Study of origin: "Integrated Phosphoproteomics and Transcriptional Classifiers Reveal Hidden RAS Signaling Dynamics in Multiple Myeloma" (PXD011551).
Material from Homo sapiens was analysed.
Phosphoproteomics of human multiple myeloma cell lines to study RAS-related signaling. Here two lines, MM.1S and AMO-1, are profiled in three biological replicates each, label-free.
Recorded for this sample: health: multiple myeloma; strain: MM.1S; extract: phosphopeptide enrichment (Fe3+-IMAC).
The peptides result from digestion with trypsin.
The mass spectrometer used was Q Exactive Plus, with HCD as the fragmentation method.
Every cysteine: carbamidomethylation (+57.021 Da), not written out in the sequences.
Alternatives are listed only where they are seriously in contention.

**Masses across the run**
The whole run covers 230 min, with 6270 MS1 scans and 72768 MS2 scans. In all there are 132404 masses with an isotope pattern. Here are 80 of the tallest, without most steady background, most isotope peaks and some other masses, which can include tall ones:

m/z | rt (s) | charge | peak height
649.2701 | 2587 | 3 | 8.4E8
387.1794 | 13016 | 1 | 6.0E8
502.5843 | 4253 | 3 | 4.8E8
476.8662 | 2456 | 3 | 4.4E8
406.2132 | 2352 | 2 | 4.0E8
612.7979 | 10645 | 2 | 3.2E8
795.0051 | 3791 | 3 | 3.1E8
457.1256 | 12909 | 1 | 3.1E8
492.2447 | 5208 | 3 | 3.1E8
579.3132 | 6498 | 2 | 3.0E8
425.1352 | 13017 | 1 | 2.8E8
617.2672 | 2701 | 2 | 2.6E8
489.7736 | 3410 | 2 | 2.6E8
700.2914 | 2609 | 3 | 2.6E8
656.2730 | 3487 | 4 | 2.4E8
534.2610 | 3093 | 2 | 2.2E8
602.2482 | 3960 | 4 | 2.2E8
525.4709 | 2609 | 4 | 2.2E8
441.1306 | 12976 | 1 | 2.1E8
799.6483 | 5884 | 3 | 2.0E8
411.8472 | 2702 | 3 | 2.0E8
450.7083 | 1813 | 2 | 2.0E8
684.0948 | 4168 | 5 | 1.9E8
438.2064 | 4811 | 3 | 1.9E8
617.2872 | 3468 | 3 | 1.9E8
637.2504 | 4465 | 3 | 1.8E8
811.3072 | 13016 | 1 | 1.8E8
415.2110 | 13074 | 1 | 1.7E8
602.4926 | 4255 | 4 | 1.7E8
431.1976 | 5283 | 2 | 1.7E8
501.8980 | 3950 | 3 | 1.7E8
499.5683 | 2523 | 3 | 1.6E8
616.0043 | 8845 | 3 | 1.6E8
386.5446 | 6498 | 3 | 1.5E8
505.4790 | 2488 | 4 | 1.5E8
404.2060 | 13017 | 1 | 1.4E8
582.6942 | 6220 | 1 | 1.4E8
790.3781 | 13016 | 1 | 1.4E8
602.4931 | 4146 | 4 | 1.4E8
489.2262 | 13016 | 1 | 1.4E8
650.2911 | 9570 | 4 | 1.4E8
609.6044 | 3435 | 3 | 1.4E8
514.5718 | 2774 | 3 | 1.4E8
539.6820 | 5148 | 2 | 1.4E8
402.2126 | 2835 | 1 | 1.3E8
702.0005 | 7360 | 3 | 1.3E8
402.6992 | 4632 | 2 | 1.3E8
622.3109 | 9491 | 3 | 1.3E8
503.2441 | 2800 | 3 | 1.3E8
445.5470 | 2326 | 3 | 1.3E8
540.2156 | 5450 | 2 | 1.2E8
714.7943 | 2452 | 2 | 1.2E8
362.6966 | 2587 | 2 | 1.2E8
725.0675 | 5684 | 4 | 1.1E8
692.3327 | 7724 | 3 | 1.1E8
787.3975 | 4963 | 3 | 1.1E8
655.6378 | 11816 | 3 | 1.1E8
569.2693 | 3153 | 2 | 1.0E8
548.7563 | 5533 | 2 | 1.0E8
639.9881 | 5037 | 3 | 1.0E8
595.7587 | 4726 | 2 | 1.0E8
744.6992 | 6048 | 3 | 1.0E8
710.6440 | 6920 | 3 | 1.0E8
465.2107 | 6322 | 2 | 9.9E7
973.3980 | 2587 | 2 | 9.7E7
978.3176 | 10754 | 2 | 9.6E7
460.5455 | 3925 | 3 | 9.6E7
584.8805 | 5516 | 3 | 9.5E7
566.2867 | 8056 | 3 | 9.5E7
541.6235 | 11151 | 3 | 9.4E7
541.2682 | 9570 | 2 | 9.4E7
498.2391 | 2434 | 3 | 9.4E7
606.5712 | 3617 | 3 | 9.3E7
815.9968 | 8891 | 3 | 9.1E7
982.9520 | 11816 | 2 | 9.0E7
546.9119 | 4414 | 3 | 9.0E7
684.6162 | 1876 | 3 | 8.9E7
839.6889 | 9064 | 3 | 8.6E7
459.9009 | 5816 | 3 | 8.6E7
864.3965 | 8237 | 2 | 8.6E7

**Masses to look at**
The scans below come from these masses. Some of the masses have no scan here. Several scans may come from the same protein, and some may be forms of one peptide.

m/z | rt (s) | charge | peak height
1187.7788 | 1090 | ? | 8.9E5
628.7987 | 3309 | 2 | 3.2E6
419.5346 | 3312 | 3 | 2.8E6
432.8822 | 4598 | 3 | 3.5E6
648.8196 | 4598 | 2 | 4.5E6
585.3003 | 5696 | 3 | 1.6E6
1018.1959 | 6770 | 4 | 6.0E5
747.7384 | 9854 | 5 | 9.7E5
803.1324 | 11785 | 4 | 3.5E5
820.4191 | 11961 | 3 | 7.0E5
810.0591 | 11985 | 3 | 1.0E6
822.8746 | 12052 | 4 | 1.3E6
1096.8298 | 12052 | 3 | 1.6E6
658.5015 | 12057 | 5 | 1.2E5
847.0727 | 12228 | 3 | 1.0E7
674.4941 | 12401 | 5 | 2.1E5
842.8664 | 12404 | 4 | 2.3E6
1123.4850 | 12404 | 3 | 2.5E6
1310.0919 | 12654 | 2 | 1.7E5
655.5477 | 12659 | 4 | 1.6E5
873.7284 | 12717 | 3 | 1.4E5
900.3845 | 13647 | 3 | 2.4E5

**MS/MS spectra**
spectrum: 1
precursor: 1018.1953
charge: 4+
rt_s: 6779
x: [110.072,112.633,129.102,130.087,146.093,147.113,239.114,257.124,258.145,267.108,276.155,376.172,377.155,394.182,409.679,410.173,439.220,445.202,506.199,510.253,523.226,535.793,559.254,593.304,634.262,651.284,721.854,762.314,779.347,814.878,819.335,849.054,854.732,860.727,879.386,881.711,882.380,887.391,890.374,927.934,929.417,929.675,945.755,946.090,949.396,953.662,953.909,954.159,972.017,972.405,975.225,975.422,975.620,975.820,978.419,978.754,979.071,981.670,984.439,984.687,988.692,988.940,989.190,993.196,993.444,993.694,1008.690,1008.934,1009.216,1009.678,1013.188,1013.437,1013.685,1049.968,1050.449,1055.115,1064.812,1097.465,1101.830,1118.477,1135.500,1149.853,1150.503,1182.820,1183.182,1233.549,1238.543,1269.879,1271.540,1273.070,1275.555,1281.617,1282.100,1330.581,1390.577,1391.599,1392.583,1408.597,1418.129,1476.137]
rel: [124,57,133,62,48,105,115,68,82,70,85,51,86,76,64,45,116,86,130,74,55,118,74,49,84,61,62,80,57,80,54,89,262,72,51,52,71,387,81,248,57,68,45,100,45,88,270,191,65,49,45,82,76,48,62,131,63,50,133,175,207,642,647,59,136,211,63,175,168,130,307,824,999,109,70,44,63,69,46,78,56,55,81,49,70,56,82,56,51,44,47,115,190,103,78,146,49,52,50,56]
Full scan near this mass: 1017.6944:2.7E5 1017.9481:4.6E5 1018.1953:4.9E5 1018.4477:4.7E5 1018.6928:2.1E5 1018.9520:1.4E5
Ions assigned: {"110.072": "imm. H", "129.102": "y1-H2O", "130.087": "y1-NH3", "147.113": "y1", "239.114": "b2-H2O", "257.124": "b2", "258.145": "y2-H2O", "267.108": "int. HE", "276.155": "y2", "376.172": "b3-H2O", "377.155": "b3-NH3", "394.182": "b3", "409.679": "b8-H2O 2+", "410.173": "b8-NH3 2+", "439.220": "y3", "445.202": "b9-H2O 2+", "506.199": "b4-NH3", "510.253": "y4", "523.226": "b4", "535.793": "y9 2+", "559.254": "b11-H2O 2+", "593.304": "y10 2+", "634.262": "b6-NH3", "651.284": "b6", "721.854": "y12 2+", "762.314": "b7-NH3", "779.347": "b7", "814.878": "y14 2+", "819.335": "b8-NH3", "887.391": "y22 3+", "890.374": "b9-NH3", "927.934": "y16 2+", "953.662": "y34 4+", "953.909": "y34 4+ M+1", "954.159": "y34 4+ M+2", "978.419": "y25 3+", "978.754": "y25 3+ M+1", "993.196": "parent-H3PO4 4+", "993.444": "parent-H3PO4 4+ M+1", "993.694": "parent-H3PO4 4+ M+2", "1013.188": "parent-H2O 4+", "1013.437": "parent-NH3 4+", "1013.685": "parent-NH3 4+ M+1", "1118.477": "b11-NH3", "1135.500": "b11", "1330.581": "y22 2+", "1391.599": "b14-NH3", "1408.597": "b14", "1418.129": "y25-H3PO4 2+"}
Top hit: QQHEGAQGALDSGEPPQCRS[Phospho]PEGEQEDRPGLHAYEK as its M+2 isotope - 0.80; else QQHEGAQGALDSGEPPQ[Deamidated]CRS[Phospho]PEGEQEDRPGLHAYEK as its M+1 isotope - 0.15
Either deamidation, or the instrument picked a heavier isotope.
Protein: Lymphocyte-specific protein 1 (LSP1, P33241)

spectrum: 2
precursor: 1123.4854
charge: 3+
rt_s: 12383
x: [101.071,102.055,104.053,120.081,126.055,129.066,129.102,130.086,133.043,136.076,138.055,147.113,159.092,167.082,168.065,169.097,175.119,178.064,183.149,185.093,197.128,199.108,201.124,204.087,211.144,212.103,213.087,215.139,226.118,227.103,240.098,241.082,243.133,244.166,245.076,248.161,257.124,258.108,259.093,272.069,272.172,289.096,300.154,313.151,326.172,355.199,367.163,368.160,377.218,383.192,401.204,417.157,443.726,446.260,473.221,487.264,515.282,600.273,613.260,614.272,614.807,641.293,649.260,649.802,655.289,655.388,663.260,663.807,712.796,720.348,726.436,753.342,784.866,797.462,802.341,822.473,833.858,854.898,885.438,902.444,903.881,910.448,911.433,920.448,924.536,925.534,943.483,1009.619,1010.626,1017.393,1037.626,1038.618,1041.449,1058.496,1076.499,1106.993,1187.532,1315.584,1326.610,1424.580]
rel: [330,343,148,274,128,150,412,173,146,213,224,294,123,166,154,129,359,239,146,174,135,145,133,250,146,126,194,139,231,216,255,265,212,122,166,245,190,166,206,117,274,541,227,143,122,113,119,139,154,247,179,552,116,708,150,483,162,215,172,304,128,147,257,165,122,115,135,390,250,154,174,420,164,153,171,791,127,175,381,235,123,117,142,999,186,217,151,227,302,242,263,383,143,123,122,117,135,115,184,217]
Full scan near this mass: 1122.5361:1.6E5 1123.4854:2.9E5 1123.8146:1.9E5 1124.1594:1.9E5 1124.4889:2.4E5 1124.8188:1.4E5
Ions assigned: {"101.071": "imm. Q", "102.055": "imm. E", "129.102": "y1-H2O", "130.086": "y1-NH3", "133.043": "a1", "147.113": "y1", "248.161": "y2", "272.069": "b2-NH3", "289.096": "b2", "300.154": "int. LEG", "401.204": "int. LEGT", "417.157": "b3", "446.260": "y4", "515.282": "y5-H3PO4", "613.260": "y5", "614.272": "b10-H3PO4 2+", "663.260": "b10 2+", "663.807": "b11-H3PO4 2+", "712.796": "b11 2+", "720.348": "b12-H3PO4 2+", "753.342": "b6-H3PO4", "784.866": "b13-H3PO4 2+", "822.473": "y8-H3PO4", "833.858": "b13 2+", "902.444": "y8-H2O", "903.881": "b15-H2O 2+", "920.448": "y8", "1017.393": "b8-H3PO4", "1076.499": "y10-H3PO4", "1326.610": "b11-H3PO4", "1424.580": "b11"}
Top hit: CQQPRT[Phospho]PS[Phospho]PLVLEGTIEQSS[Phospho]PPLS[Phospho]PTTK - 0.70; else CQQPRT[Phospho]PS[Phospho]PLVLEGTIEQS[Phospho]SPPLS[Phospho]PTTK - 0.25
The doubt is over which residue is modified.
Protein: Lymphocyte-specific protein 1 (LSP1, P33241)

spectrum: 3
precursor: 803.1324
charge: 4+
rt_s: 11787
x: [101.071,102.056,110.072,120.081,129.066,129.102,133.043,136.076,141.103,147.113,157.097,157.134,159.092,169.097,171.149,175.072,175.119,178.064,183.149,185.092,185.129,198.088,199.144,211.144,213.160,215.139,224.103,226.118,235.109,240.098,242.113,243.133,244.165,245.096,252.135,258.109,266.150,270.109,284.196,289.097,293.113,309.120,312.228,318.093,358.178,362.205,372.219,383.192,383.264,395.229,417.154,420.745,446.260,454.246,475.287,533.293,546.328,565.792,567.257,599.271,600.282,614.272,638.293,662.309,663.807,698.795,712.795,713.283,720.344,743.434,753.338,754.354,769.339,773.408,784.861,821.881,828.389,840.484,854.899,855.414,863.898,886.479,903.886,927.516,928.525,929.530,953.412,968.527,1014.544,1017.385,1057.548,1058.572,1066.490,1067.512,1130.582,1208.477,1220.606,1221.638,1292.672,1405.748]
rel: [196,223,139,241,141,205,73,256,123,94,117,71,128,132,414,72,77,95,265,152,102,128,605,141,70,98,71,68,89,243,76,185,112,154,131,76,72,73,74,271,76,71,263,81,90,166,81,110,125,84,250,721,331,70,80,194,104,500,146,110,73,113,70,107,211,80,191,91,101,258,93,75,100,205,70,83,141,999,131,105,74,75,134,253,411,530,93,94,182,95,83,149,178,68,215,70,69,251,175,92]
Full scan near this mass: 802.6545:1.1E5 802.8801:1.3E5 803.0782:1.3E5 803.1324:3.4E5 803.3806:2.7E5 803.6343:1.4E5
Ions assigned: {"101.071": "imm. Q", "102.056": "imm. E", "129.102": "y1-H2O", "133.043": "a1", "147.113": "y1", "289.097": "b2", "372.219": "y7 2+", "395.229": "int. SPPL", "417.154": "b3", "420.745": "y8 2+", "446.260": "y4", "533.293": "y5", "614.272": "b10-H3PO4 2+", "663.807": "b11-H3PO4 2+", "712.795": "b11 2+", "720.344": "b12-H3PO4 2+", "743.434": "y7", "769.339": "b12 2+", "784.861": "b13-H3PO4 2+", "840.484": "y8", "863.898": "b15-H3PO4 2+", "903.886": "b15-H2O 2+", "927.516": "y9", "928.525": "y9 M+1", "1014.544": "y10"}
Top hit: CQQPRT[Phospho]PS[Phospho]PLVLEGTIEQSSPPLSPTTK as its M+1 isotope - 0.98
Protein: Lymphocyte-specific protein 1 (LSP1, P33241)

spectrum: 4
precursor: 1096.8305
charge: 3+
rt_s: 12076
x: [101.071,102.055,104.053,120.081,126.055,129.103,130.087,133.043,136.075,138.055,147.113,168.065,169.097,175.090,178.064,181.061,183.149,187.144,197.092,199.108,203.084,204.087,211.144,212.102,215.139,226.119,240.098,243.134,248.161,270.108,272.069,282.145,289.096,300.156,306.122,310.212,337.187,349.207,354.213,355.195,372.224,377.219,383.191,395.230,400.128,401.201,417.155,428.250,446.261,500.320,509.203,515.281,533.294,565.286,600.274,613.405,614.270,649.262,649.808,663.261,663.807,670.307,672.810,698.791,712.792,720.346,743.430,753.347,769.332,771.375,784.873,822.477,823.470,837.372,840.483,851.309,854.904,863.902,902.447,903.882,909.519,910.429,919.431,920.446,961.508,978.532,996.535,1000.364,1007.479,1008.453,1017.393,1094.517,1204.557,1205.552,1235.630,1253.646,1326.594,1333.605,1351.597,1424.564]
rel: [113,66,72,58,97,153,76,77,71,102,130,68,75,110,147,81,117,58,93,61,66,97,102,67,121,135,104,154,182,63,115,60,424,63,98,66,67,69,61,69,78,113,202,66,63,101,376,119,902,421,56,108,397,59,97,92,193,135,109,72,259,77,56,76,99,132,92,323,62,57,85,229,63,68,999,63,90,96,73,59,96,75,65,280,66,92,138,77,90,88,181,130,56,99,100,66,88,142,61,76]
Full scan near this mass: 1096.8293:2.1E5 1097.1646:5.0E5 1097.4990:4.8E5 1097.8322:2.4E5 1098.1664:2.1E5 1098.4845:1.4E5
Ions assigned: {"101.071": "imm. Q", "102.055": "imm. E", "129.103": "y1-H2O", "130.087": "y1-NH3", "133.043": "a1", "147.113": "y1", "183.149": "int. PL-CO", "187.144": "int. TI-CO", "199.108": "int. PT", "211.144": "int. PL", "215.139": "int. TI", "226.119": "int. QP", "243.134": "int. LE", "248.161": "y2", "272.069": "b2-NH3", "282.145": "int. LEG-H2O", "289.096": "b2", "300.156": "int. LEG", "310.212": "int. PLV", "349.207": "y3", "372.224": "y7 2+", "395.230": "int. PPLS", "400.128": "b3-NH3", "401.201": "int. LEGT", "417.155": "b3", "428.250": "y4-H2O", "446.261": "y4", "509.203": "b8-H3PO4 2+", "515.281": "y5-H2O", "533.294": "y5", "614.270": "b10-H3PO4 2+", "663.261": "b10 2+", "663.807": "b11-H3PO4 2+", "670.307": "b5", "712.792": "b11 2+", "720.346": "b12-H3PO4 2+", "743.430": "y7", "753.347": "b6-H3PO4", "769.332": "b12 2+", "784.873": "b13-H3PO4 2+", "822.477": "y8-H2O", "840.483": "y8", "863.902": "b15-H3PO4 2+", "903.882": "b15-H2O 2+", "920.446": "b16-H3PO4 2+", "996.535": "y10-H3PO4", "1007.479": "y9", "1017.393": "b8-H3PO4", "1094.517": "y10", "1204.557": "y11-H2O", "1205.552": "y11-NH3", "1253.646": "y12-H3PO4", "1326.594": "b11-H3PO4", "1333.605": "y12-H2O", "1351.597": "y12", "1424.564": "b11"}
Top hit: CQQPRT[Phospho]PS[Phospho]PLVLEGTIEQSS[Phospho]PPLSPTTK - 0.98
Protein: Lymphocyte-specific protein 1 (LSP1, P33241)

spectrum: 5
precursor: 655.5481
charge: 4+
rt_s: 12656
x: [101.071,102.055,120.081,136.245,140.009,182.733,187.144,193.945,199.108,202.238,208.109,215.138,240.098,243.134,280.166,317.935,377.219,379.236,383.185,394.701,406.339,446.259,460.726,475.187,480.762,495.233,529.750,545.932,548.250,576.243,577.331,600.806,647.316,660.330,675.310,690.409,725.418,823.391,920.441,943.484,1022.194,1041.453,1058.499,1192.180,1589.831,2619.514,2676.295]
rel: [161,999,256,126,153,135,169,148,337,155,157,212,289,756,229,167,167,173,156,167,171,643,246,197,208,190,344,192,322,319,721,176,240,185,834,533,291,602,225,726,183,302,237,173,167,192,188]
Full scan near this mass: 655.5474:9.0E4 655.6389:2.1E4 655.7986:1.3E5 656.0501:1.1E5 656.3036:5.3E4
Ions assigned: {"101.071": "imm. Q", "102.055": "imm. E", "199.108": "b2", "446.259": "y4", "460.726": "y8 2+", "495.233": "y9-H3PO4 2+", "576.243": "b5", "577.331": "b6-H3PO4", "647.316": "a6", "675.310": "b6", "690.409": "b7-H3PO4", "725.418": "y7-H3PO4", "823.391": "y7", "920.441": "y8"}
Top hit: TPS[Phospho]PLVLEGTIEQSS[Phospho]PPLS[Phospho]PTTK - 0.75; else TPS[Phospho]PLVLEGTIEQS[Phospho]SPPLS[Phospho]PTTK - 0.10; else something else - 0.15
The doubt is over which residue is modified.
Protein: Lymphocyte-specific protein 1 (LSP1, P33241), if the peptide is right

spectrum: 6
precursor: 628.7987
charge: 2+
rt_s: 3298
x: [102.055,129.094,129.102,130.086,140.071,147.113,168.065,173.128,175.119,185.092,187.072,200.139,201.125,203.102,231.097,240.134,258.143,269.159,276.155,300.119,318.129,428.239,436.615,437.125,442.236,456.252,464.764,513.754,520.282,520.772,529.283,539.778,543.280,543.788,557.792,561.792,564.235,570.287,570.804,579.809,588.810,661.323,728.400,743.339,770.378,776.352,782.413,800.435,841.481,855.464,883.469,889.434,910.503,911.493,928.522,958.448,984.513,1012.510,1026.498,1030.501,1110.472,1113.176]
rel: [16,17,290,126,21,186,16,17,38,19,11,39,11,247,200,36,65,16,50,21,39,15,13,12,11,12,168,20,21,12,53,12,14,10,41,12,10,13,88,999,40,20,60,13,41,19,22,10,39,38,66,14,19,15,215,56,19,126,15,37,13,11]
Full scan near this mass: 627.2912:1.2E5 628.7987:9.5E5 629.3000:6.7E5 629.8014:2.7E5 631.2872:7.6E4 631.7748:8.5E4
Ions assigned: {"102.055": "imm. E", "129.102": "y1-H2O", "130.086": "y1-NH3", "147.113": "y1", "173.128": "int. SL-CO", "201.125": "int. SL", "203.102": "a2", "231.097": "b2", "258.143": "y2-H2O", "276.155": "y2", "300.119": "b3-H2O", "318.129": "b3", "442.236": "b8-H3PO4 2+", "464.764": "y8-H3PO4 2+", "513.754": "y8 2+", "529.283": "y9-H3PO4 2+", "579.809": "parent-H3PO4 2+", "728.400": "y6-H3PO4", "770.378": "b7-H3PO4", "841.481": "y7-H3PO4", "883.469": "b8-H3PO4", "928.522": "y8-H3PO4", "1012.510": "b9-H3PO4", "1026.498": "y8", "1110.472": "b9"}
Top hit: TESLNRS[Phospho]IEK - 0.99
Protein: Lymphocyte-specific protein 1 (LSP1, P33241)

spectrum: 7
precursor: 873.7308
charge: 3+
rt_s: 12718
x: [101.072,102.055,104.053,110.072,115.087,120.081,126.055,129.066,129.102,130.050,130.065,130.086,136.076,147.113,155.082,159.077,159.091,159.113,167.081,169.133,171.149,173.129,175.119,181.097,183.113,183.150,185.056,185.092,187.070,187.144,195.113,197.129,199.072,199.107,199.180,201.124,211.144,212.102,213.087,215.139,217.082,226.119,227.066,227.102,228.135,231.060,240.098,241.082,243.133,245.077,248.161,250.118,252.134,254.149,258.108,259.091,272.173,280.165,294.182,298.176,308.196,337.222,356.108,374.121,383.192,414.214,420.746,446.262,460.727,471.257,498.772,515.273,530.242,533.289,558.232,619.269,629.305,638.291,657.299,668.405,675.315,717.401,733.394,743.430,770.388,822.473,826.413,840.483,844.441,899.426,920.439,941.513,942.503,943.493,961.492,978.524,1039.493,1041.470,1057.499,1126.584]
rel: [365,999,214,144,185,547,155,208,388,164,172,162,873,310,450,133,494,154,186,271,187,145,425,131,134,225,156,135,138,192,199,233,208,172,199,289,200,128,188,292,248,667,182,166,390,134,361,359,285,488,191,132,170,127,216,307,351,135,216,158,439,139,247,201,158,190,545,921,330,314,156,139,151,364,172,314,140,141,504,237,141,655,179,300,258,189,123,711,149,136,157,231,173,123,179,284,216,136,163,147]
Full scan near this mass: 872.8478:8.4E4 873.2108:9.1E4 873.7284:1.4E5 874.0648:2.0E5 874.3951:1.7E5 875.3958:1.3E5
Against scan 4, this peptide measures about 669.30 Da lighter. The peaks in common include that scan's y1, y2, y4, y5, y7 and y8.
Ions assigned: {"101.072": "imm. Q", "102.055": "imm. E", "129.102": "y1-H2O", "130.086": "y1-NH3", "147.113": "y1", "181.097": "b2-H3PO4", "248.161": "y2", "280.165": "int. PLS-H2O", "298.176": "int. PLS", "308.196": "int. PPL", "420.746": "y8 2+", "446.262": "y4", "498.772": "y10-H3PO4 2+", "533.289": "y5", "558.232": "b5-H3PO4", "657.299": "b6-H3PO4", "743.430": "y7", "770.388": "b7-H3PO4", "822.473": "y8-H2O", "840.483": "y8", "899.426": "b8-H3PO4", "1057.499": "b10-H3PO4"}
Top hit: T[Phospho]PS[Phospho]PLVLEGTIEQSS[Phospho]PPLSPTTK - 0.60; else T[Phospho]PS[Phospho]PLVLEGTIEQS[Phospho]SPPLSPTTK - 0.20; else TPS[Phospho]PLVLEGTIEQS[Phospho]S[Phospho]PPLSPTTK - 0.05; else something else - 0.15
The doubt is over which residue is modified.
Protein: Lymphocyte-specific protein 1 (LSP1, P33241)

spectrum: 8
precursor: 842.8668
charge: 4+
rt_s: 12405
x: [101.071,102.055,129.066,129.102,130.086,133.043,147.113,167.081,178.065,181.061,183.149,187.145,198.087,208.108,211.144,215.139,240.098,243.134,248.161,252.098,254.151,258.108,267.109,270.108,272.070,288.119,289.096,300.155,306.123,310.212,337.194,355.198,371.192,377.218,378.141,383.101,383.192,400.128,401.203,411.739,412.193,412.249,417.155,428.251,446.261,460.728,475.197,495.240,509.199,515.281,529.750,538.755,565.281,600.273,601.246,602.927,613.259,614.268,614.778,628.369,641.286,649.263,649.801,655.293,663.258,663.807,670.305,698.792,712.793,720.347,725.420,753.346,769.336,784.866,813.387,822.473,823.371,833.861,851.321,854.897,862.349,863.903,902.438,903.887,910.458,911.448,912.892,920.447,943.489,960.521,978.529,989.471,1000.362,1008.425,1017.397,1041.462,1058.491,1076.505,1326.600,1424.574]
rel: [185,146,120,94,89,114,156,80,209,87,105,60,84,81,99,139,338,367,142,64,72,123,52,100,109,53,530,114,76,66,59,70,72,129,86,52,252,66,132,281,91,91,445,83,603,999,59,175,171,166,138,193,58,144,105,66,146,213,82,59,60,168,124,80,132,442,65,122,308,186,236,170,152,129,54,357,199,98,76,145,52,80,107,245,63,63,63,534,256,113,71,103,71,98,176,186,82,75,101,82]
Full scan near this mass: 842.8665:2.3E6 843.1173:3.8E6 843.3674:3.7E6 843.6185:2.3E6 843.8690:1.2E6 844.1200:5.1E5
Compared with scan 4, the neutral mass is about 79.97 Da heavier. Recurring here: scan 4's b5, b10 2+, b11, b11 2+, b12 2+, y1, y2 and y4. Shifted by that mass: scan 4's y5 to 613.259, y8 to 920.447.
Ions assigned: {"101.071": "imm. Q", "102.055": "imm. E", "129.102": "y1-H2O", "130.086": "y1-NH3", "133.043": "a1", "147.113": "y1", "183.149": "int. PL-CO", "187.145": "int. TI-CO", "211.144": "int. PL", "215.139": "int. TI", "240.098": "int. EQ-H2O", "243.134": "int. LE", "248.161": "y2", "258.108": "int. EQ", "270.108": "int. EGT-H2O", "272.070": "b2-NH3", "288.119": "int. EGT", "289.096": "b2", "300.155": "int. LEG", "310.212": "int. PLV", "371.192": "int. IEQ", "378.141": "int. S[Phospho]PL", "400.128": "b3-NH3", "401.203": "int. LEGT", "411.739": "y8-H3PO4 2+", "417.155": "b3", "428.251": "y4-H2O", "446.261": "y4", "460.728": "y8 2+", "475.197": "int. PS[Phospho]PL", "495.240": "y9-H3PO4 2+", "509.199": "b8-H3PO4 2+", "515.281": "y5-H3PO4", "538.755": "y10-H3PO4 2+", "613.259": "y5", "614.268": "b10-H3PO4 2+", "628.369": "y6-H3PO4", "663.258": "b10 2+", "663.807": "b11-H3PO4 2+", "670.305": "b5", "712.793": "b11 2+", "720.347": "b12-H3PO4 2+", "725.420": "y7-H3PO4", "753.346": "b6-H3PO4", "769.336": "b12 2+", "784.866": "b13-H3PO4 2+", "822.473": "y8-H3PO4", "833.861": "b13 2+", "851.321": "b6", "863.903": "b15-H3PO4 2+", "902.438": "y8-H2O", "903.887": "b15-H2O 2+", "912.892": "b15 2+", "920.447": "y8", "989.471": "y9-H3PO4", "1017.397": "b8-H3PO4", "1076.505": "y10-H3PO4", "1326.600": "b11-H3PO4", "1424.574": "b11"}
Top hit: CQQPRT[Phospho]PS[Phospho]PLVLEGTIEQSS[Phospho]PPLS[Phospho]PTTK - 0.98
Protein: Lymphocyte-specific protein 1 (LSP1, P33241)

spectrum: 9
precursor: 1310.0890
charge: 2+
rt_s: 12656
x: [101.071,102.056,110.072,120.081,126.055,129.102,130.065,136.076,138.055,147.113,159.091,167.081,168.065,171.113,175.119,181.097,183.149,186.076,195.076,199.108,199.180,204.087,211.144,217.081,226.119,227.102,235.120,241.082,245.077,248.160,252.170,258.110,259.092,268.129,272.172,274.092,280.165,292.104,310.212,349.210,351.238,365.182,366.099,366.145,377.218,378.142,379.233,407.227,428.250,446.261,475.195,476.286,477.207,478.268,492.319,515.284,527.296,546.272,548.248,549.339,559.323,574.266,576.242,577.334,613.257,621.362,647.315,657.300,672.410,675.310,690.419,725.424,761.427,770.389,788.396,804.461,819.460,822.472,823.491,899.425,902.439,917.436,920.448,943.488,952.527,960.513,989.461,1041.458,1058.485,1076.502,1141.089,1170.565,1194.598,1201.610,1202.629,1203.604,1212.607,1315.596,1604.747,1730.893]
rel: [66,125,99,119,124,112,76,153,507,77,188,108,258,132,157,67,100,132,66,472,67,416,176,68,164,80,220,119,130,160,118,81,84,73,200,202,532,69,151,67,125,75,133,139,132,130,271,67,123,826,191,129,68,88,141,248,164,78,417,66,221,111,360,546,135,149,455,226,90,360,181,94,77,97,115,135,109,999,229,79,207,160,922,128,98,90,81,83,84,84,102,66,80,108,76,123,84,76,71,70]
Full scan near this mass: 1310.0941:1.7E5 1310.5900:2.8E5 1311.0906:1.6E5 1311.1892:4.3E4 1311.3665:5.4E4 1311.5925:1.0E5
Relative to scan 4, this peptide measures about 669.31 Da lighter. Recurring here: that scan's y1, y2, y3 and y4.
Ions assigned: {"101.071": "imm. Q", "102.056": "imm. E", "129.102": "y1-H2O", "147.113": "y1", "171.113": "a2", "181.097": "b2-H2O", "183.149": "int. PL-CO", "199.108": "b2", "211.144": "int. PL", "248.160": "y2", "258.110": "int. EQ", "268.129": "b3-H3PO4", "310.212": "int. PLV", "349.210": "y3", "365.182": "b4-H3PO4", "378.142": "int. S[Phospho]PL", "428.250": "y4-H2O", "446.261": "y4", "475.195": "int. PS[Phospho]PL", "477.207": "int. S[Phospho]PLV", "478.268": "b5-H3PO4", "515.284": "y5-H3PO4", "548.248": "a5", "574.266": "int. PS[Phospho]PLV", "576.242": "b5", "577.334": "b6-H3PO4", "613.257": "y5", "647.315": "a6", "657.300": "b6-H2O", "675.310": "b6", "690.419": "b7-H3PO4", "725.424": "y7-H3PO4", "770.389": "b7-H2O", "788.396": "b7", "819.460": "b8-H3PO4", "822.472": "y8-H3PO4", "899.425": "b8-H2O", "902.439": "y8-H2O", "917.436": "b8", "920.448": "y8", "989.461": "y9-H3PO4", "1076.502": "y10-H3PO4", "1604.747": "y15-H3PO4"}
Top hit: TPS[Phospho]PLVLEGTIEQSS[Phospho]PPLS[Phospho]PTTK - 0.75; else TPS[Phospho]PLVLEGTIEQS[Phospho]SPPLS[Phospho]PTTK - 0.10; else T[Phospho]PSPLVLEGTIEQSS[Phospho]PPLS[Phospho]PTTK - 0.10
The doubt is over which residue is modified.
Protein: Lymphocyte-specific protein 1 (LSP1, P33241)

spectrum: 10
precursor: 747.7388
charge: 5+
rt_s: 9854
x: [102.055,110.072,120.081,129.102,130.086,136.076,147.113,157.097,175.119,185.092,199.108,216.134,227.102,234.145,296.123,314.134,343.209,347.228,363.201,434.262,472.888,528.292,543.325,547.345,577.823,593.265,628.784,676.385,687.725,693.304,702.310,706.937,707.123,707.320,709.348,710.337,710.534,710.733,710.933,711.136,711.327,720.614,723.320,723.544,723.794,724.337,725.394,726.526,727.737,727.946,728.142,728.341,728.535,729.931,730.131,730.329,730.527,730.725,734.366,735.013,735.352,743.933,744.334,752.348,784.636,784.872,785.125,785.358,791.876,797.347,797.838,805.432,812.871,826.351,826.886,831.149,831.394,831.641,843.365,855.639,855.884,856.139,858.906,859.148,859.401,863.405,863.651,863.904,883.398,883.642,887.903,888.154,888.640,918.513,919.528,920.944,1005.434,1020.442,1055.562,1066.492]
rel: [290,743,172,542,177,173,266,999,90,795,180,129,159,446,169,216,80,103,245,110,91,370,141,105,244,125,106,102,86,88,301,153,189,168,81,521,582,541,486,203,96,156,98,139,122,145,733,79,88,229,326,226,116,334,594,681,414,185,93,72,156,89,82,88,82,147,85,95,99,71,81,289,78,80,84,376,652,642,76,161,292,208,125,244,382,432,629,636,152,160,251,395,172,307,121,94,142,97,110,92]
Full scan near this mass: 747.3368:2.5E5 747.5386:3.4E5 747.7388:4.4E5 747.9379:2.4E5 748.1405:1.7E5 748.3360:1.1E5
Ions assigned: {"102.055": "imm. E", "110.072": "imm. H", "129.102": "y1-H2O", "130.086": "y1-NH3", "136.076": "imm. Y", "147.113": "y1", "157.097": "a2", "185.092": "b2", "216.134": "y2-H2O", "234.145": "y2", "296.123": "b3-H2O", "314.134": "b3", "347.228": "y3", "434.262": "y4", "528.292": "y9 2+", "547.345": "y5", "577.823": "y10 2+", "676.385": "y6", "723.320": "b19 3+", "727.737": "parent-H3PO4 5+", "729.931": "y31 5+", "730.131": "y31 5+ M+1", "730.329": "y31 5+ M+2", "730.527": "y31 5+ M+3", "734.366": "y13-H3PO4 2+", "743.933": "parent-NH3 5+", "752.348": "b14 2+", "791.876": "y14-H3PO4 2+", "805.432": "y7", "918.513": "y8", "1055.562": "y9", "1066.492": "y18-H3PO4 2+"}
Top hit: SPEGEQEDRPGLHAYEKEDS[Phospho]DEVHLEELSLSK as its M+2 isotope - 0.75; else SPEGEQEDRPGLHAY[Phospho]EKEDSDEVHLEELSLSK as its M+2 isotope - 0.15
The doubt is over which residue is modified.
Protein: Lymphocyte-specific protein 1 (LSP1, P33241)

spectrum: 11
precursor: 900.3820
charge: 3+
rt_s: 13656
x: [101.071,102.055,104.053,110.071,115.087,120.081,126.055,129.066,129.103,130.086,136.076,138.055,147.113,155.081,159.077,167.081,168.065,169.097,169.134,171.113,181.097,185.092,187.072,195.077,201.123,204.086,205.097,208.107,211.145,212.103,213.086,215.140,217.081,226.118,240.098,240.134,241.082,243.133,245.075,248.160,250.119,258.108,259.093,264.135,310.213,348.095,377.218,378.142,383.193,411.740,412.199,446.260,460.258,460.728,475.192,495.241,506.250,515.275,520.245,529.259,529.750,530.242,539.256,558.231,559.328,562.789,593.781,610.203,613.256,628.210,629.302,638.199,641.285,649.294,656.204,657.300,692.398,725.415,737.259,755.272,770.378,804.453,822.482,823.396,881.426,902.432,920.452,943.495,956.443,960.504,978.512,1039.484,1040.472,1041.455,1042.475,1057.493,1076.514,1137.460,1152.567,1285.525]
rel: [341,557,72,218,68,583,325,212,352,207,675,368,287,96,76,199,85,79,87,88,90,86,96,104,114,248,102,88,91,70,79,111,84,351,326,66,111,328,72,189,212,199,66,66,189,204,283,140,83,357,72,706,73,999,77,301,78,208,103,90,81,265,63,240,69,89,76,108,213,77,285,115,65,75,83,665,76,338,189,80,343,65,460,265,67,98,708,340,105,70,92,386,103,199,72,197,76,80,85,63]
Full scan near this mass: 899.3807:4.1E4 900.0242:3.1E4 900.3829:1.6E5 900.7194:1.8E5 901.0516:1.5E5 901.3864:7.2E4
Relative to scan 4, this peptide measures about 589.35 Da lighter. The peaks in common include that scan's y1, y2 and y4.
Ions assigned: {"101.071": "imm. Q", "102.055": "imm. E", "129.103": "y1-H2O", "130.086": "y1-NH3", "147.113": "y1", "159.077": "int. GT", "181.097": "b2-H3PO4", "187.072": "int. EG", "211.145": "int. PL", "215.140": "int. TI", "240.098": "int. EQ-H2O", "243.133": "int. LE", "248.160": "y2", "258.108": "int. EQ", "310.213": "int. PLV", "348.095": "b3-H3PO4", "378.142": "int. S[Phospho]PL", "411.740": "y8-H3PO4 2+", "412.199": "y7 2+", "446.260": "y4", "460.728": "y8 2+", "475.192": "int. PS[Phospho]PL", "495.241": "y9-H3PO4 2+", "515.275": "y5-H3PO4", "558.231": "b5-H3PO4", "613.256": "y5", "628.210": "a5", "638.199": "b5-H2O", "656.204": "b5", "657.300": "b6-H3PO4", "725.415": "y7-H3PO4", "737.259": "b6-H2O", "755.272": "b6", "770.378": "b7-H3PO4", "822.482": "y8-H3PO4", "823.396": "y7", "902.432": "y8-H2O", "920.452": "y8", "956.443": "b9-H3PO4", "1057.493": "b10-H3PO4", "1076.514": "y10-H3PO4", "1137.460": "b10-H2O", "1285.525": "y11-NH3"}
Top hit: T[Phospho]PS[Phospho]PLVLEGTIEQSS[Phospho]PPLS[Phospho]PTTK - 0.90; else T[Phospho]PS[Phospho]PLVLEGTIEQS[Phospho]SPPLS[Phospho]PTTK - 0.05
The doubt is over which residue is modified.
Protein: Lymphocyte-specific protein 1 (LSP1, P33241)

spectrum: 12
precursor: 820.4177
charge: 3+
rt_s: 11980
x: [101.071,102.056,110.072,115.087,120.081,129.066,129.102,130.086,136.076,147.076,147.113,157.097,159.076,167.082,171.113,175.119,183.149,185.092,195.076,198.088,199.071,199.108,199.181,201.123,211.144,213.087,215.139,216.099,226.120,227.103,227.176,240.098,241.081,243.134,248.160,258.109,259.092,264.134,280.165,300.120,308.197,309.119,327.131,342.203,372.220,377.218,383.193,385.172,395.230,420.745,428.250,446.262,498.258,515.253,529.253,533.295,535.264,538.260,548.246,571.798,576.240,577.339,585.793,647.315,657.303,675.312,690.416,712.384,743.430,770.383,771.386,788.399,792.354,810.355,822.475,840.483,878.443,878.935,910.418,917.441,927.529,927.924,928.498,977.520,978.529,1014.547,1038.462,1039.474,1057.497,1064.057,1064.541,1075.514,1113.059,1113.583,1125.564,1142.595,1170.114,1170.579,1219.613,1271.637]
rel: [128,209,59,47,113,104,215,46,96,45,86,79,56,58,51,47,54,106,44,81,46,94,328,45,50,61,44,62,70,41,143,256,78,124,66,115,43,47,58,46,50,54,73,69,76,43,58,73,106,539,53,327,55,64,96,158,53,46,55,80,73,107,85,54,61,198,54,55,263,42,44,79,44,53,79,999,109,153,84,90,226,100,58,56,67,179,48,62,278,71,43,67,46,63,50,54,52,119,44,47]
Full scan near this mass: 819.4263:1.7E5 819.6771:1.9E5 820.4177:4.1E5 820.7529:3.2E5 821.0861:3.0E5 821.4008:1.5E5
Against scan 11, the neutral mass is about 239.89 Da lighter. The peaks in common include scan 11's y1, y2 and y4.
Ions assigned: {"101.071": "imm. Q", "102.056": "imm. E", "129.102": "y1-H2O", "130.086": "y1-NH3", "147.113": "y1", "157.097": "int. SP-CO", "159.076": "int. GT", "167.082": "int. SP-H2O", "171.113": "a2", "183.149": "int. PL-CO", "185.092": "int. SP", "198.088": "int. QS-H2O", "199.108": "b2", "201.123": "int. LS", "211.144": "int. PL", "215.139": "int. TI", "216.099": "int. QS", "240.098": "int. EQ-H2O", "243.134": "int. LE", "248.160": "y2", "258.109": "int. EQ", "308.197": "int. PPL", "342.203": "int. VLE", "372.220": "y7 2+", "395.230": "int. SPPL", "420.745": "y8 2+", "428.250": "y4-H2O", "446.262": "y4", "533.295": "y5", "548.246": "a5", "571.798": "y11 2+", "576.240": "b5", "577.339": "b6-H3PO4", "647.315": "a6", "657.303": "b6-H2O", "675.312": "b6", "690.416": "b7-H3PO4", "743.430": "y7", "770.383": "b7-H2O", "788.399": "b7", "822.475": "y8-H2O", "840.483": "y8", "917.441": "b8", "927.529": "y9", "977.520": "b10-H3PO4", "978.529": "b10-H3PO4 M+1", "1014.547": "y10", "1057.497": "b10-H2O", "1075.514": "b10", "1125.564": "y11-NH3", "1142.595": "y11", "1170.579": "b11-H2O", "1271.637": "y12"}
Top hit: TPS[Phospho]PLVLEGTIEQSSPPLSPTTK - 0.98
Protein: Lymphocyte-specific protein 1 (LSP1, P33241)

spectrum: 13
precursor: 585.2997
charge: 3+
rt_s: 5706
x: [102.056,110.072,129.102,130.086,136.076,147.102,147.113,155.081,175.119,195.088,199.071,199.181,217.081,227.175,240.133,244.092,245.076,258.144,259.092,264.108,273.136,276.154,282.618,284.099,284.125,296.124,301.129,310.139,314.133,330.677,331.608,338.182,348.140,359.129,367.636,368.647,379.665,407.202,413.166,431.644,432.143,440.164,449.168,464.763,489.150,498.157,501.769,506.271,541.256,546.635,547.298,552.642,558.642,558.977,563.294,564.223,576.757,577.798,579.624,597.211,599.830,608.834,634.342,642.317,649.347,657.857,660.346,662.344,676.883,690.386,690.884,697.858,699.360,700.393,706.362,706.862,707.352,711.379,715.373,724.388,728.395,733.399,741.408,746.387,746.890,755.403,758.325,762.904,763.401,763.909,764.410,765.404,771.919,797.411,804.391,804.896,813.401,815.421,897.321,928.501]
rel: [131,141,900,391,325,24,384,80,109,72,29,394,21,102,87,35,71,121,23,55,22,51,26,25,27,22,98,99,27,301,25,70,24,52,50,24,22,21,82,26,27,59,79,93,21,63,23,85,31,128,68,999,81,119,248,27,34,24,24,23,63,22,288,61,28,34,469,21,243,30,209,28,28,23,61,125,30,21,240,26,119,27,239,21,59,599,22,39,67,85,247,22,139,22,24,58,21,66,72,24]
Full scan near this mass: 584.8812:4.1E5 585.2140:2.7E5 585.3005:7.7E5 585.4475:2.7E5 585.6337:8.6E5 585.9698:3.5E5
Compared with scan 6, the neutral mass is about 497.29 Da heavier. Shared peaks include scan 6's y1 and y2. Shifted by that mass: that scan's b2 to 728.395 (b6 here), b3 to 815.421 (b7 here).
Ions assigned: {"102.056": "imm. E", "129.102": "y1-H2O", "130.086": "y1-NH3", "147.113": "y1", "199.071": "int. ES-H2O", "199.181": "a2", "217.081": "int. ES", "227.175": "b2", "258.144": "y2-H2O", "276.154": "y2", "464.763": "b8 2+", "552.642": "parent-H3PO4 3+", "579.624": "parent-NH3 3+", "599.830": "b10 2+", "634.342": "b11-H3PO4 2+", "657.857": "y11-H3PO4 2+", "690.884": "b12-H3PO4 2+", "700.393": "a6", "706.862": "y11 2+", "711.379": "b6-NH3", "715.373": "y12-H3PO4 2+", "728.395": "b6", "755.403": "b13-H3PO4 2+", "771.919": "y13-H3PO4 2+", "797.411": "b7-H2O", "804.391": "b13 2+", "815.421": "b7", "928.501": "b8"}
Top hit: LIDRTESLNRS[Phospho]IEK - 0.95
Protein: Lymphocyte-specific protein 1 (LSP1, P33241)

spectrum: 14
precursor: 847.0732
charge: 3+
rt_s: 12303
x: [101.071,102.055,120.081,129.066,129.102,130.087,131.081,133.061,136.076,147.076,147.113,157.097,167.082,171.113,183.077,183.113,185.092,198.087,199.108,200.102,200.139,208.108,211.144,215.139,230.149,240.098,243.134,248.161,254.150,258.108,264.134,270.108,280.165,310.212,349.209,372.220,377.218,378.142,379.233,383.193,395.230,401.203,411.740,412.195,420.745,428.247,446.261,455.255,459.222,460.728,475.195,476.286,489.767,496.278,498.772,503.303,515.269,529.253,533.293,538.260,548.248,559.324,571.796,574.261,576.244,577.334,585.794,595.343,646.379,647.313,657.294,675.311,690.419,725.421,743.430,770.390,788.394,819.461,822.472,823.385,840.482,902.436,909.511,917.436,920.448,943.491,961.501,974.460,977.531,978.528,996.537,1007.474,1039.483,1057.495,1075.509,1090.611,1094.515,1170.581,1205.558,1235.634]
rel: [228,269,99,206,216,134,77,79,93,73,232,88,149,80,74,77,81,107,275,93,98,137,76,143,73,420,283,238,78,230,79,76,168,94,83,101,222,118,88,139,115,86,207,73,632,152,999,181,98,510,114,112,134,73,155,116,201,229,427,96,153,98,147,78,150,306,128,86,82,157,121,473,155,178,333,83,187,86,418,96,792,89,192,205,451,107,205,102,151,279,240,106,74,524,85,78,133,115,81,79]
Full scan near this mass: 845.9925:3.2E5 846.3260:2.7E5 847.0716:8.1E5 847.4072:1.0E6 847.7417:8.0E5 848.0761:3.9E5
Compared with scan 12, the neutral mass is about 79.97 Da heavier. Shared peaks include scan 12's y1, y2, y4, y5, y7, y7 2+, y8 and y8 2+. Moved by the same mass: scan 12's y9 to 1007.474, y10 to 1094.515.
Ions assigned: {"101.071": "imm. Q", "102.055": "imm. E", "129.102": "y1-H2O", "130.087": "y1-NH3", "147.113": "y1", "157.097": "int. SP-CO", "167.082": "int. SP-H2O", "171.113": "a2", "185.092": "int. SP", "199.108": "b2", "211.144": "int. PL", "215.139": "int. TI", "230.149": "y2-H2O", "240.098": "int. EQ-H2O", "243.134": "int. LE", "248.161": "y2", "258.108": "int. EQ", "310.212": "int. PLV", "349.209": "y3", "372.220": "y7 2+", "378.142": "int. S[Phospho]PL", "395.230": "int. PPLS", "401.203": "int. LEGT", "411.740": "y8-H2O 2+", "420.745": "y8 2+", "428.247": "y4-H2O", "446.261": "y4", "455.255": "y9-H3PO4 2+", "475.195": "int. PS[Phospho]PL", "496.278": "int. PLSPT", "498.772": "y10-H3PO4 2+", "533.293": "y5", "548.248": "a5", "574.261": "int. PS[Phospho]PLV", "576.244": "b5", "577.334": "b6-H3PO4", "646.379": "y6", "647.313": "a6", "675.311": "b6", "690.419": "b7-H3PO4", "725.421": "y7-H2O", "743.430": "y7", "770.390": "b7-H2O", "788.394": "b7", "819.461": "b8-H3PO4", "822.472": "y8-H2O", "840.482": "y8", "909.511": "y9-H3PO4", "917.436": "b8", "974.460": "b9", "977.531": "b10-H3PO4", "996.537": "y10-H3PO4", "1007.474": "y9", "1057.495": "b10-H2O", "1075.509": "b10", "1090.611": "b11-H3PO4", "1094.515": "y10", "1170.581": "b11-H2O"}
Top hit: TPS[Phospho]PLVLEGTIEQSS[Phospho]PPLSPTTK - 0.75; else T[Phospho]PSPLVLEGTIEQSS[Phospho]PPLSPTTK - 0.15; else TPS[Phospho]PLVLEGTIEQSSPPLS[Phospho]PTTK - 0.05
The doubt is over which residue is modified.
Protein: Lymphocyte-specific protein 1 (LSP1, P33241)

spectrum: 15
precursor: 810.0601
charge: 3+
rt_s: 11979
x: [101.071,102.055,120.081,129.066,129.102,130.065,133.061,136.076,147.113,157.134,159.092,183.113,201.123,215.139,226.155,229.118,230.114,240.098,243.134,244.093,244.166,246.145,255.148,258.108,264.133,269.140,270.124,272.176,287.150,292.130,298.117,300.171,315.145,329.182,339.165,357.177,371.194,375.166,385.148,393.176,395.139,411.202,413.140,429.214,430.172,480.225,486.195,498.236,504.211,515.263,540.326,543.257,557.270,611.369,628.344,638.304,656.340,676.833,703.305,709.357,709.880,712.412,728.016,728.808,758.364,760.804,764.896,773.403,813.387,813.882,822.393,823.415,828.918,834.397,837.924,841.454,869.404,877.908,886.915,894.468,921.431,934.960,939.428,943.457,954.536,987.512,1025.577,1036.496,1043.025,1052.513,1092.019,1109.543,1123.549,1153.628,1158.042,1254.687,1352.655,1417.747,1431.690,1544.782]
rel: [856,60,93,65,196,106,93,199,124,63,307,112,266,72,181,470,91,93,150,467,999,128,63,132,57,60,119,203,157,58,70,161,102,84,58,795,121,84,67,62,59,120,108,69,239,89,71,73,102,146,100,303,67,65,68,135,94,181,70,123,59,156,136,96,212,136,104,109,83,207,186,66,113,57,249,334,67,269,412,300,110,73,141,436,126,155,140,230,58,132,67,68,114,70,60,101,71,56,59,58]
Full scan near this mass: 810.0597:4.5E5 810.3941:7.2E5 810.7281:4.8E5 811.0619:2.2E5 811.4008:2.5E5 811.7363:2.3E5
Ions assigned: {"101.071": "imm. Q", "102.055": "imm. E", "129.066": "int. AG", "129.102": "y1-H2O", "136.076": "imm. Y", "147.113": "y1", "159.092": "imm. W", "201.123": "a2", "215.139": "int. LE-CO", "226.155": "y2-H2O", "229.118": "b2", "230.114": "int. TQ", "240.098": "int. EQ-H2O", "243.134": "int. LE", "244.093": "int. DQ", "244.166": "y2", "258.108": "int. EQ", "264.133": "int. QY-CO", "272.176": "int. WL-CO", "287.150": "int. QW-CO", "292.130": "int. QY", "300.171": "int. WL", "315.145": "int. QW", "329.182": "a3", "339.165": "b3-H2O", "357.177": "b3", "371.194": "int. LEQ", "375.166": "int. QYT-H2O", "393.176": "int. QYT", "411.202": "int. WLE-H2O", "429.214": "int. WLE", "430.172": "int. DQW", "515.263": "a4", "540.326": "y5-H3PO4", "543.257": "b4", "557.270": "int. QWLE", "611.369": "y6-H3PO4", "628.344": "a5", "638.304": "y5", "656.340": "b5", "676.833": "y12 2+", "712.412": "y7-H3PO4", "758.364": "y13 2+", "773.403": "y14-H3PO4 2+", "813.387": "y14-H2O 2+", "813.882": "y14-NH3 2+", "822.393": "y14 2+", "837.924": "y15-H3PO4 2+", "841.454": "y8-H3PO4", "877.908": "y15-H2O 2+", "886.915": "y15 2+", "894.468": "y16-H3PO4 2+", "939.428": "y8", "943.457": "y16 2+", "954.536": "y9-H3PO4", "987.512": "y17-H3PO4 2+", "1025.577": "y10-H3PO4", "1036.496": "y17 2+", "1052.513": "y9", "1092.019": "y18-NH3 2+", "1123.549": "y10", "1153.628": "y11-H3PO4", "1158.042": "y19 2+", "1254.687": "y12-H3PO4", "1352.655": "y12", "1417.747": "y13-H3PO4"}
Top hit: IDQWLEQYTQAIETAGRT[Phospho]PK - 0.99
Protein: Lymphocyte-specific protein 1 (LSP1, P33241)

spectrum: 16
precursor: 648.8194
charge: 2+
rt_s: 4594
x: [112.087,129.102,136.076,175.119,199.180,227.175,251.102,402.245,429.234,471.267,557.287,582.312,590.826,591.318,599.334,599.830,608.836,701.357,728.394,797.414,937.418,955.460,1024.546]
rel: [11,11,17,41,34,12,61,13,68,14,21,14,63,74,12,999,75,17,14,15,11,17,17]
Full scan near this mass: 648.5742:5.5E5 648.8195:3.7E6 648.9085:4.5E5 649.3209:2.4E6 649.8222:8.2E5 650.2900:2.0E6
Ions assigned: {"112.087": "imm. R-NH3", "175.119": "y1", "199.180": "a2", "227.175": "b2", "402.245": "y3", "429.234": "y7-H3PO4 2+", "471.267": "y4-H3PO4", "599.830": "parent-H3PO4 2+", "701.357": "y6-H3PO4", "728.394": "b6", "797.414": "b7-H3PO4", "937.418": "y7-H2O", "1024.546": "b9-H3PO4"}
Top hit: LIDRTES[Phospho]LNR - 0.99
Protein: Lymphocyte-specific protein 1 (LSP1, P33241)

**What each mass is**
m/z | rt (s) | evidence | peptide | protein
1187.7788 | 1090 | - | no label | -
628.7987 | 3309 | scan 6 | TESLNRS[Phospho]IEK | LSP1
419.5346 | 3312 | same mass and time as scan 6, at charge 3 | TESLNRS[Phospho]IEK | LSP1
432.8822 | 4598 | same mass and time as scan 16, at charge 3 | LIDRTES[Phospho]LNR | LSP1
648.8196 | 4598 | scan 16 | LIDRTES[Phospho]LNR | LSP1
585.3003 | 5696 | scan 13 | LIDRTESLNRS[Phospho]IEK | LSP1
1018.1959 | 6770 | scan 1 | QQHEGAQGALDSGEPPQCRS[Phospho]PEGEQEDRPGLHAYEK as its M+2 isotope (uncertain) | LSP1
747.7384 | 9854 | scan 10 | SPEGEQEDRPGLHAYEKEDS[Phospho]DEVHLEELSLSK as its M+2 isotope (site uncertain) | LSP1
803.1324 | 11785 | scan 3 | CQQPRT[Phospho]PS[Phospho]PLVLEGTIEQSSPPLSPTTK as its M+1 isotope | LSP1
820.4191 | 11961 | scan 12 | TPS[Phospho]PLVLEGTIEQSSPPLSPTTK | LSP1
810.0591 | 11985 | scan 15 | IDQWLEQYTQAIETAGRT[Phospho]PK | LSP1
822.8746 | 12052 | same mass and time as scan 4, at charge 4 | CQQPRT[Phospho]PS[Phospho]PLVLEGTIEQSS[Phospho]PPLSPTTK | LSP1
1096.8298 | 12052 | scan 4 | CQQPRT[Phospho]PS[Phospho]PLVLEGTIEQSS[Phospho]PPLSPTTK | LSP1
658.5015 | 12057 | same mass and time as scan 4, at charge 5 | CQQPRT[Phospho]PS[Phospho]PLVLEGTIEQSS[Phospho]PPLSPTTK | LSP1
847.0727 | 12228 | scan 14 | TPS[Phospho]PLVLEGTIEQSS[Phospho]PPLSPTTK (site uncertain) | LSP1
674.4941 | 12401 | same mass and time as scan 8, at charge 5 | CQQPRT[Phospho]PS[Phospho]PLVLEGTIEQSS[Phospho]PPLS[Phospho]PTTK | LSP1
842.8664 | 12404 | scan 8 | CQQPRT[Phospho]PS[Phospho]PLVLEGTIEQSS[Phospho]PPLS[Phospho]PTTK | LSP1
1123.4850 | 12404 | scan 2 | CQQPRT[Phospho]PS[Phospho]PLVLEGTIEQSS[Phospho]PPLS[Phospho]PTTK (site uncertain) | LSP1
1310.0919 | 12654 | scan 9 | TPS[Phospho]PLVLEGTIEQSS[Phospho]PPLS[Phospho]PTTK (site uncertain) | LSP1
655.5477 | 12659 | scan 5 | TPS[Phospho]PLVLEGTIEQSS[Phospho]PPLS[Phospho]PTTK (uncertain) | LSP1, if the peptide is right
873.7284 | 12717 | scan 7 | T[Phospho]PS[Phospho]PLVLEGTIEQSS[Phospho]PPLSPTTK (site uncertain) | LSP1
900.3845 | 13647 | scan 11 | T[Phospho]PS[Phospho]PLVLEGTIEQSS[Phospho]PPLS[Phospho]PTTK (site uncertain) | LSP1

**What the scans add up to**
- Scans 1, 2, 3, 4, 6, 7, 8, 9, 10, 11, 12, 13, 14, 15 and 16: 8 peptides of Lymphocyte-specific protein 1 (LSP1, P33241). These scans cover residues 92-142, 170-211 and 227-246 of its 339 residues. Scan 5 may belong here too.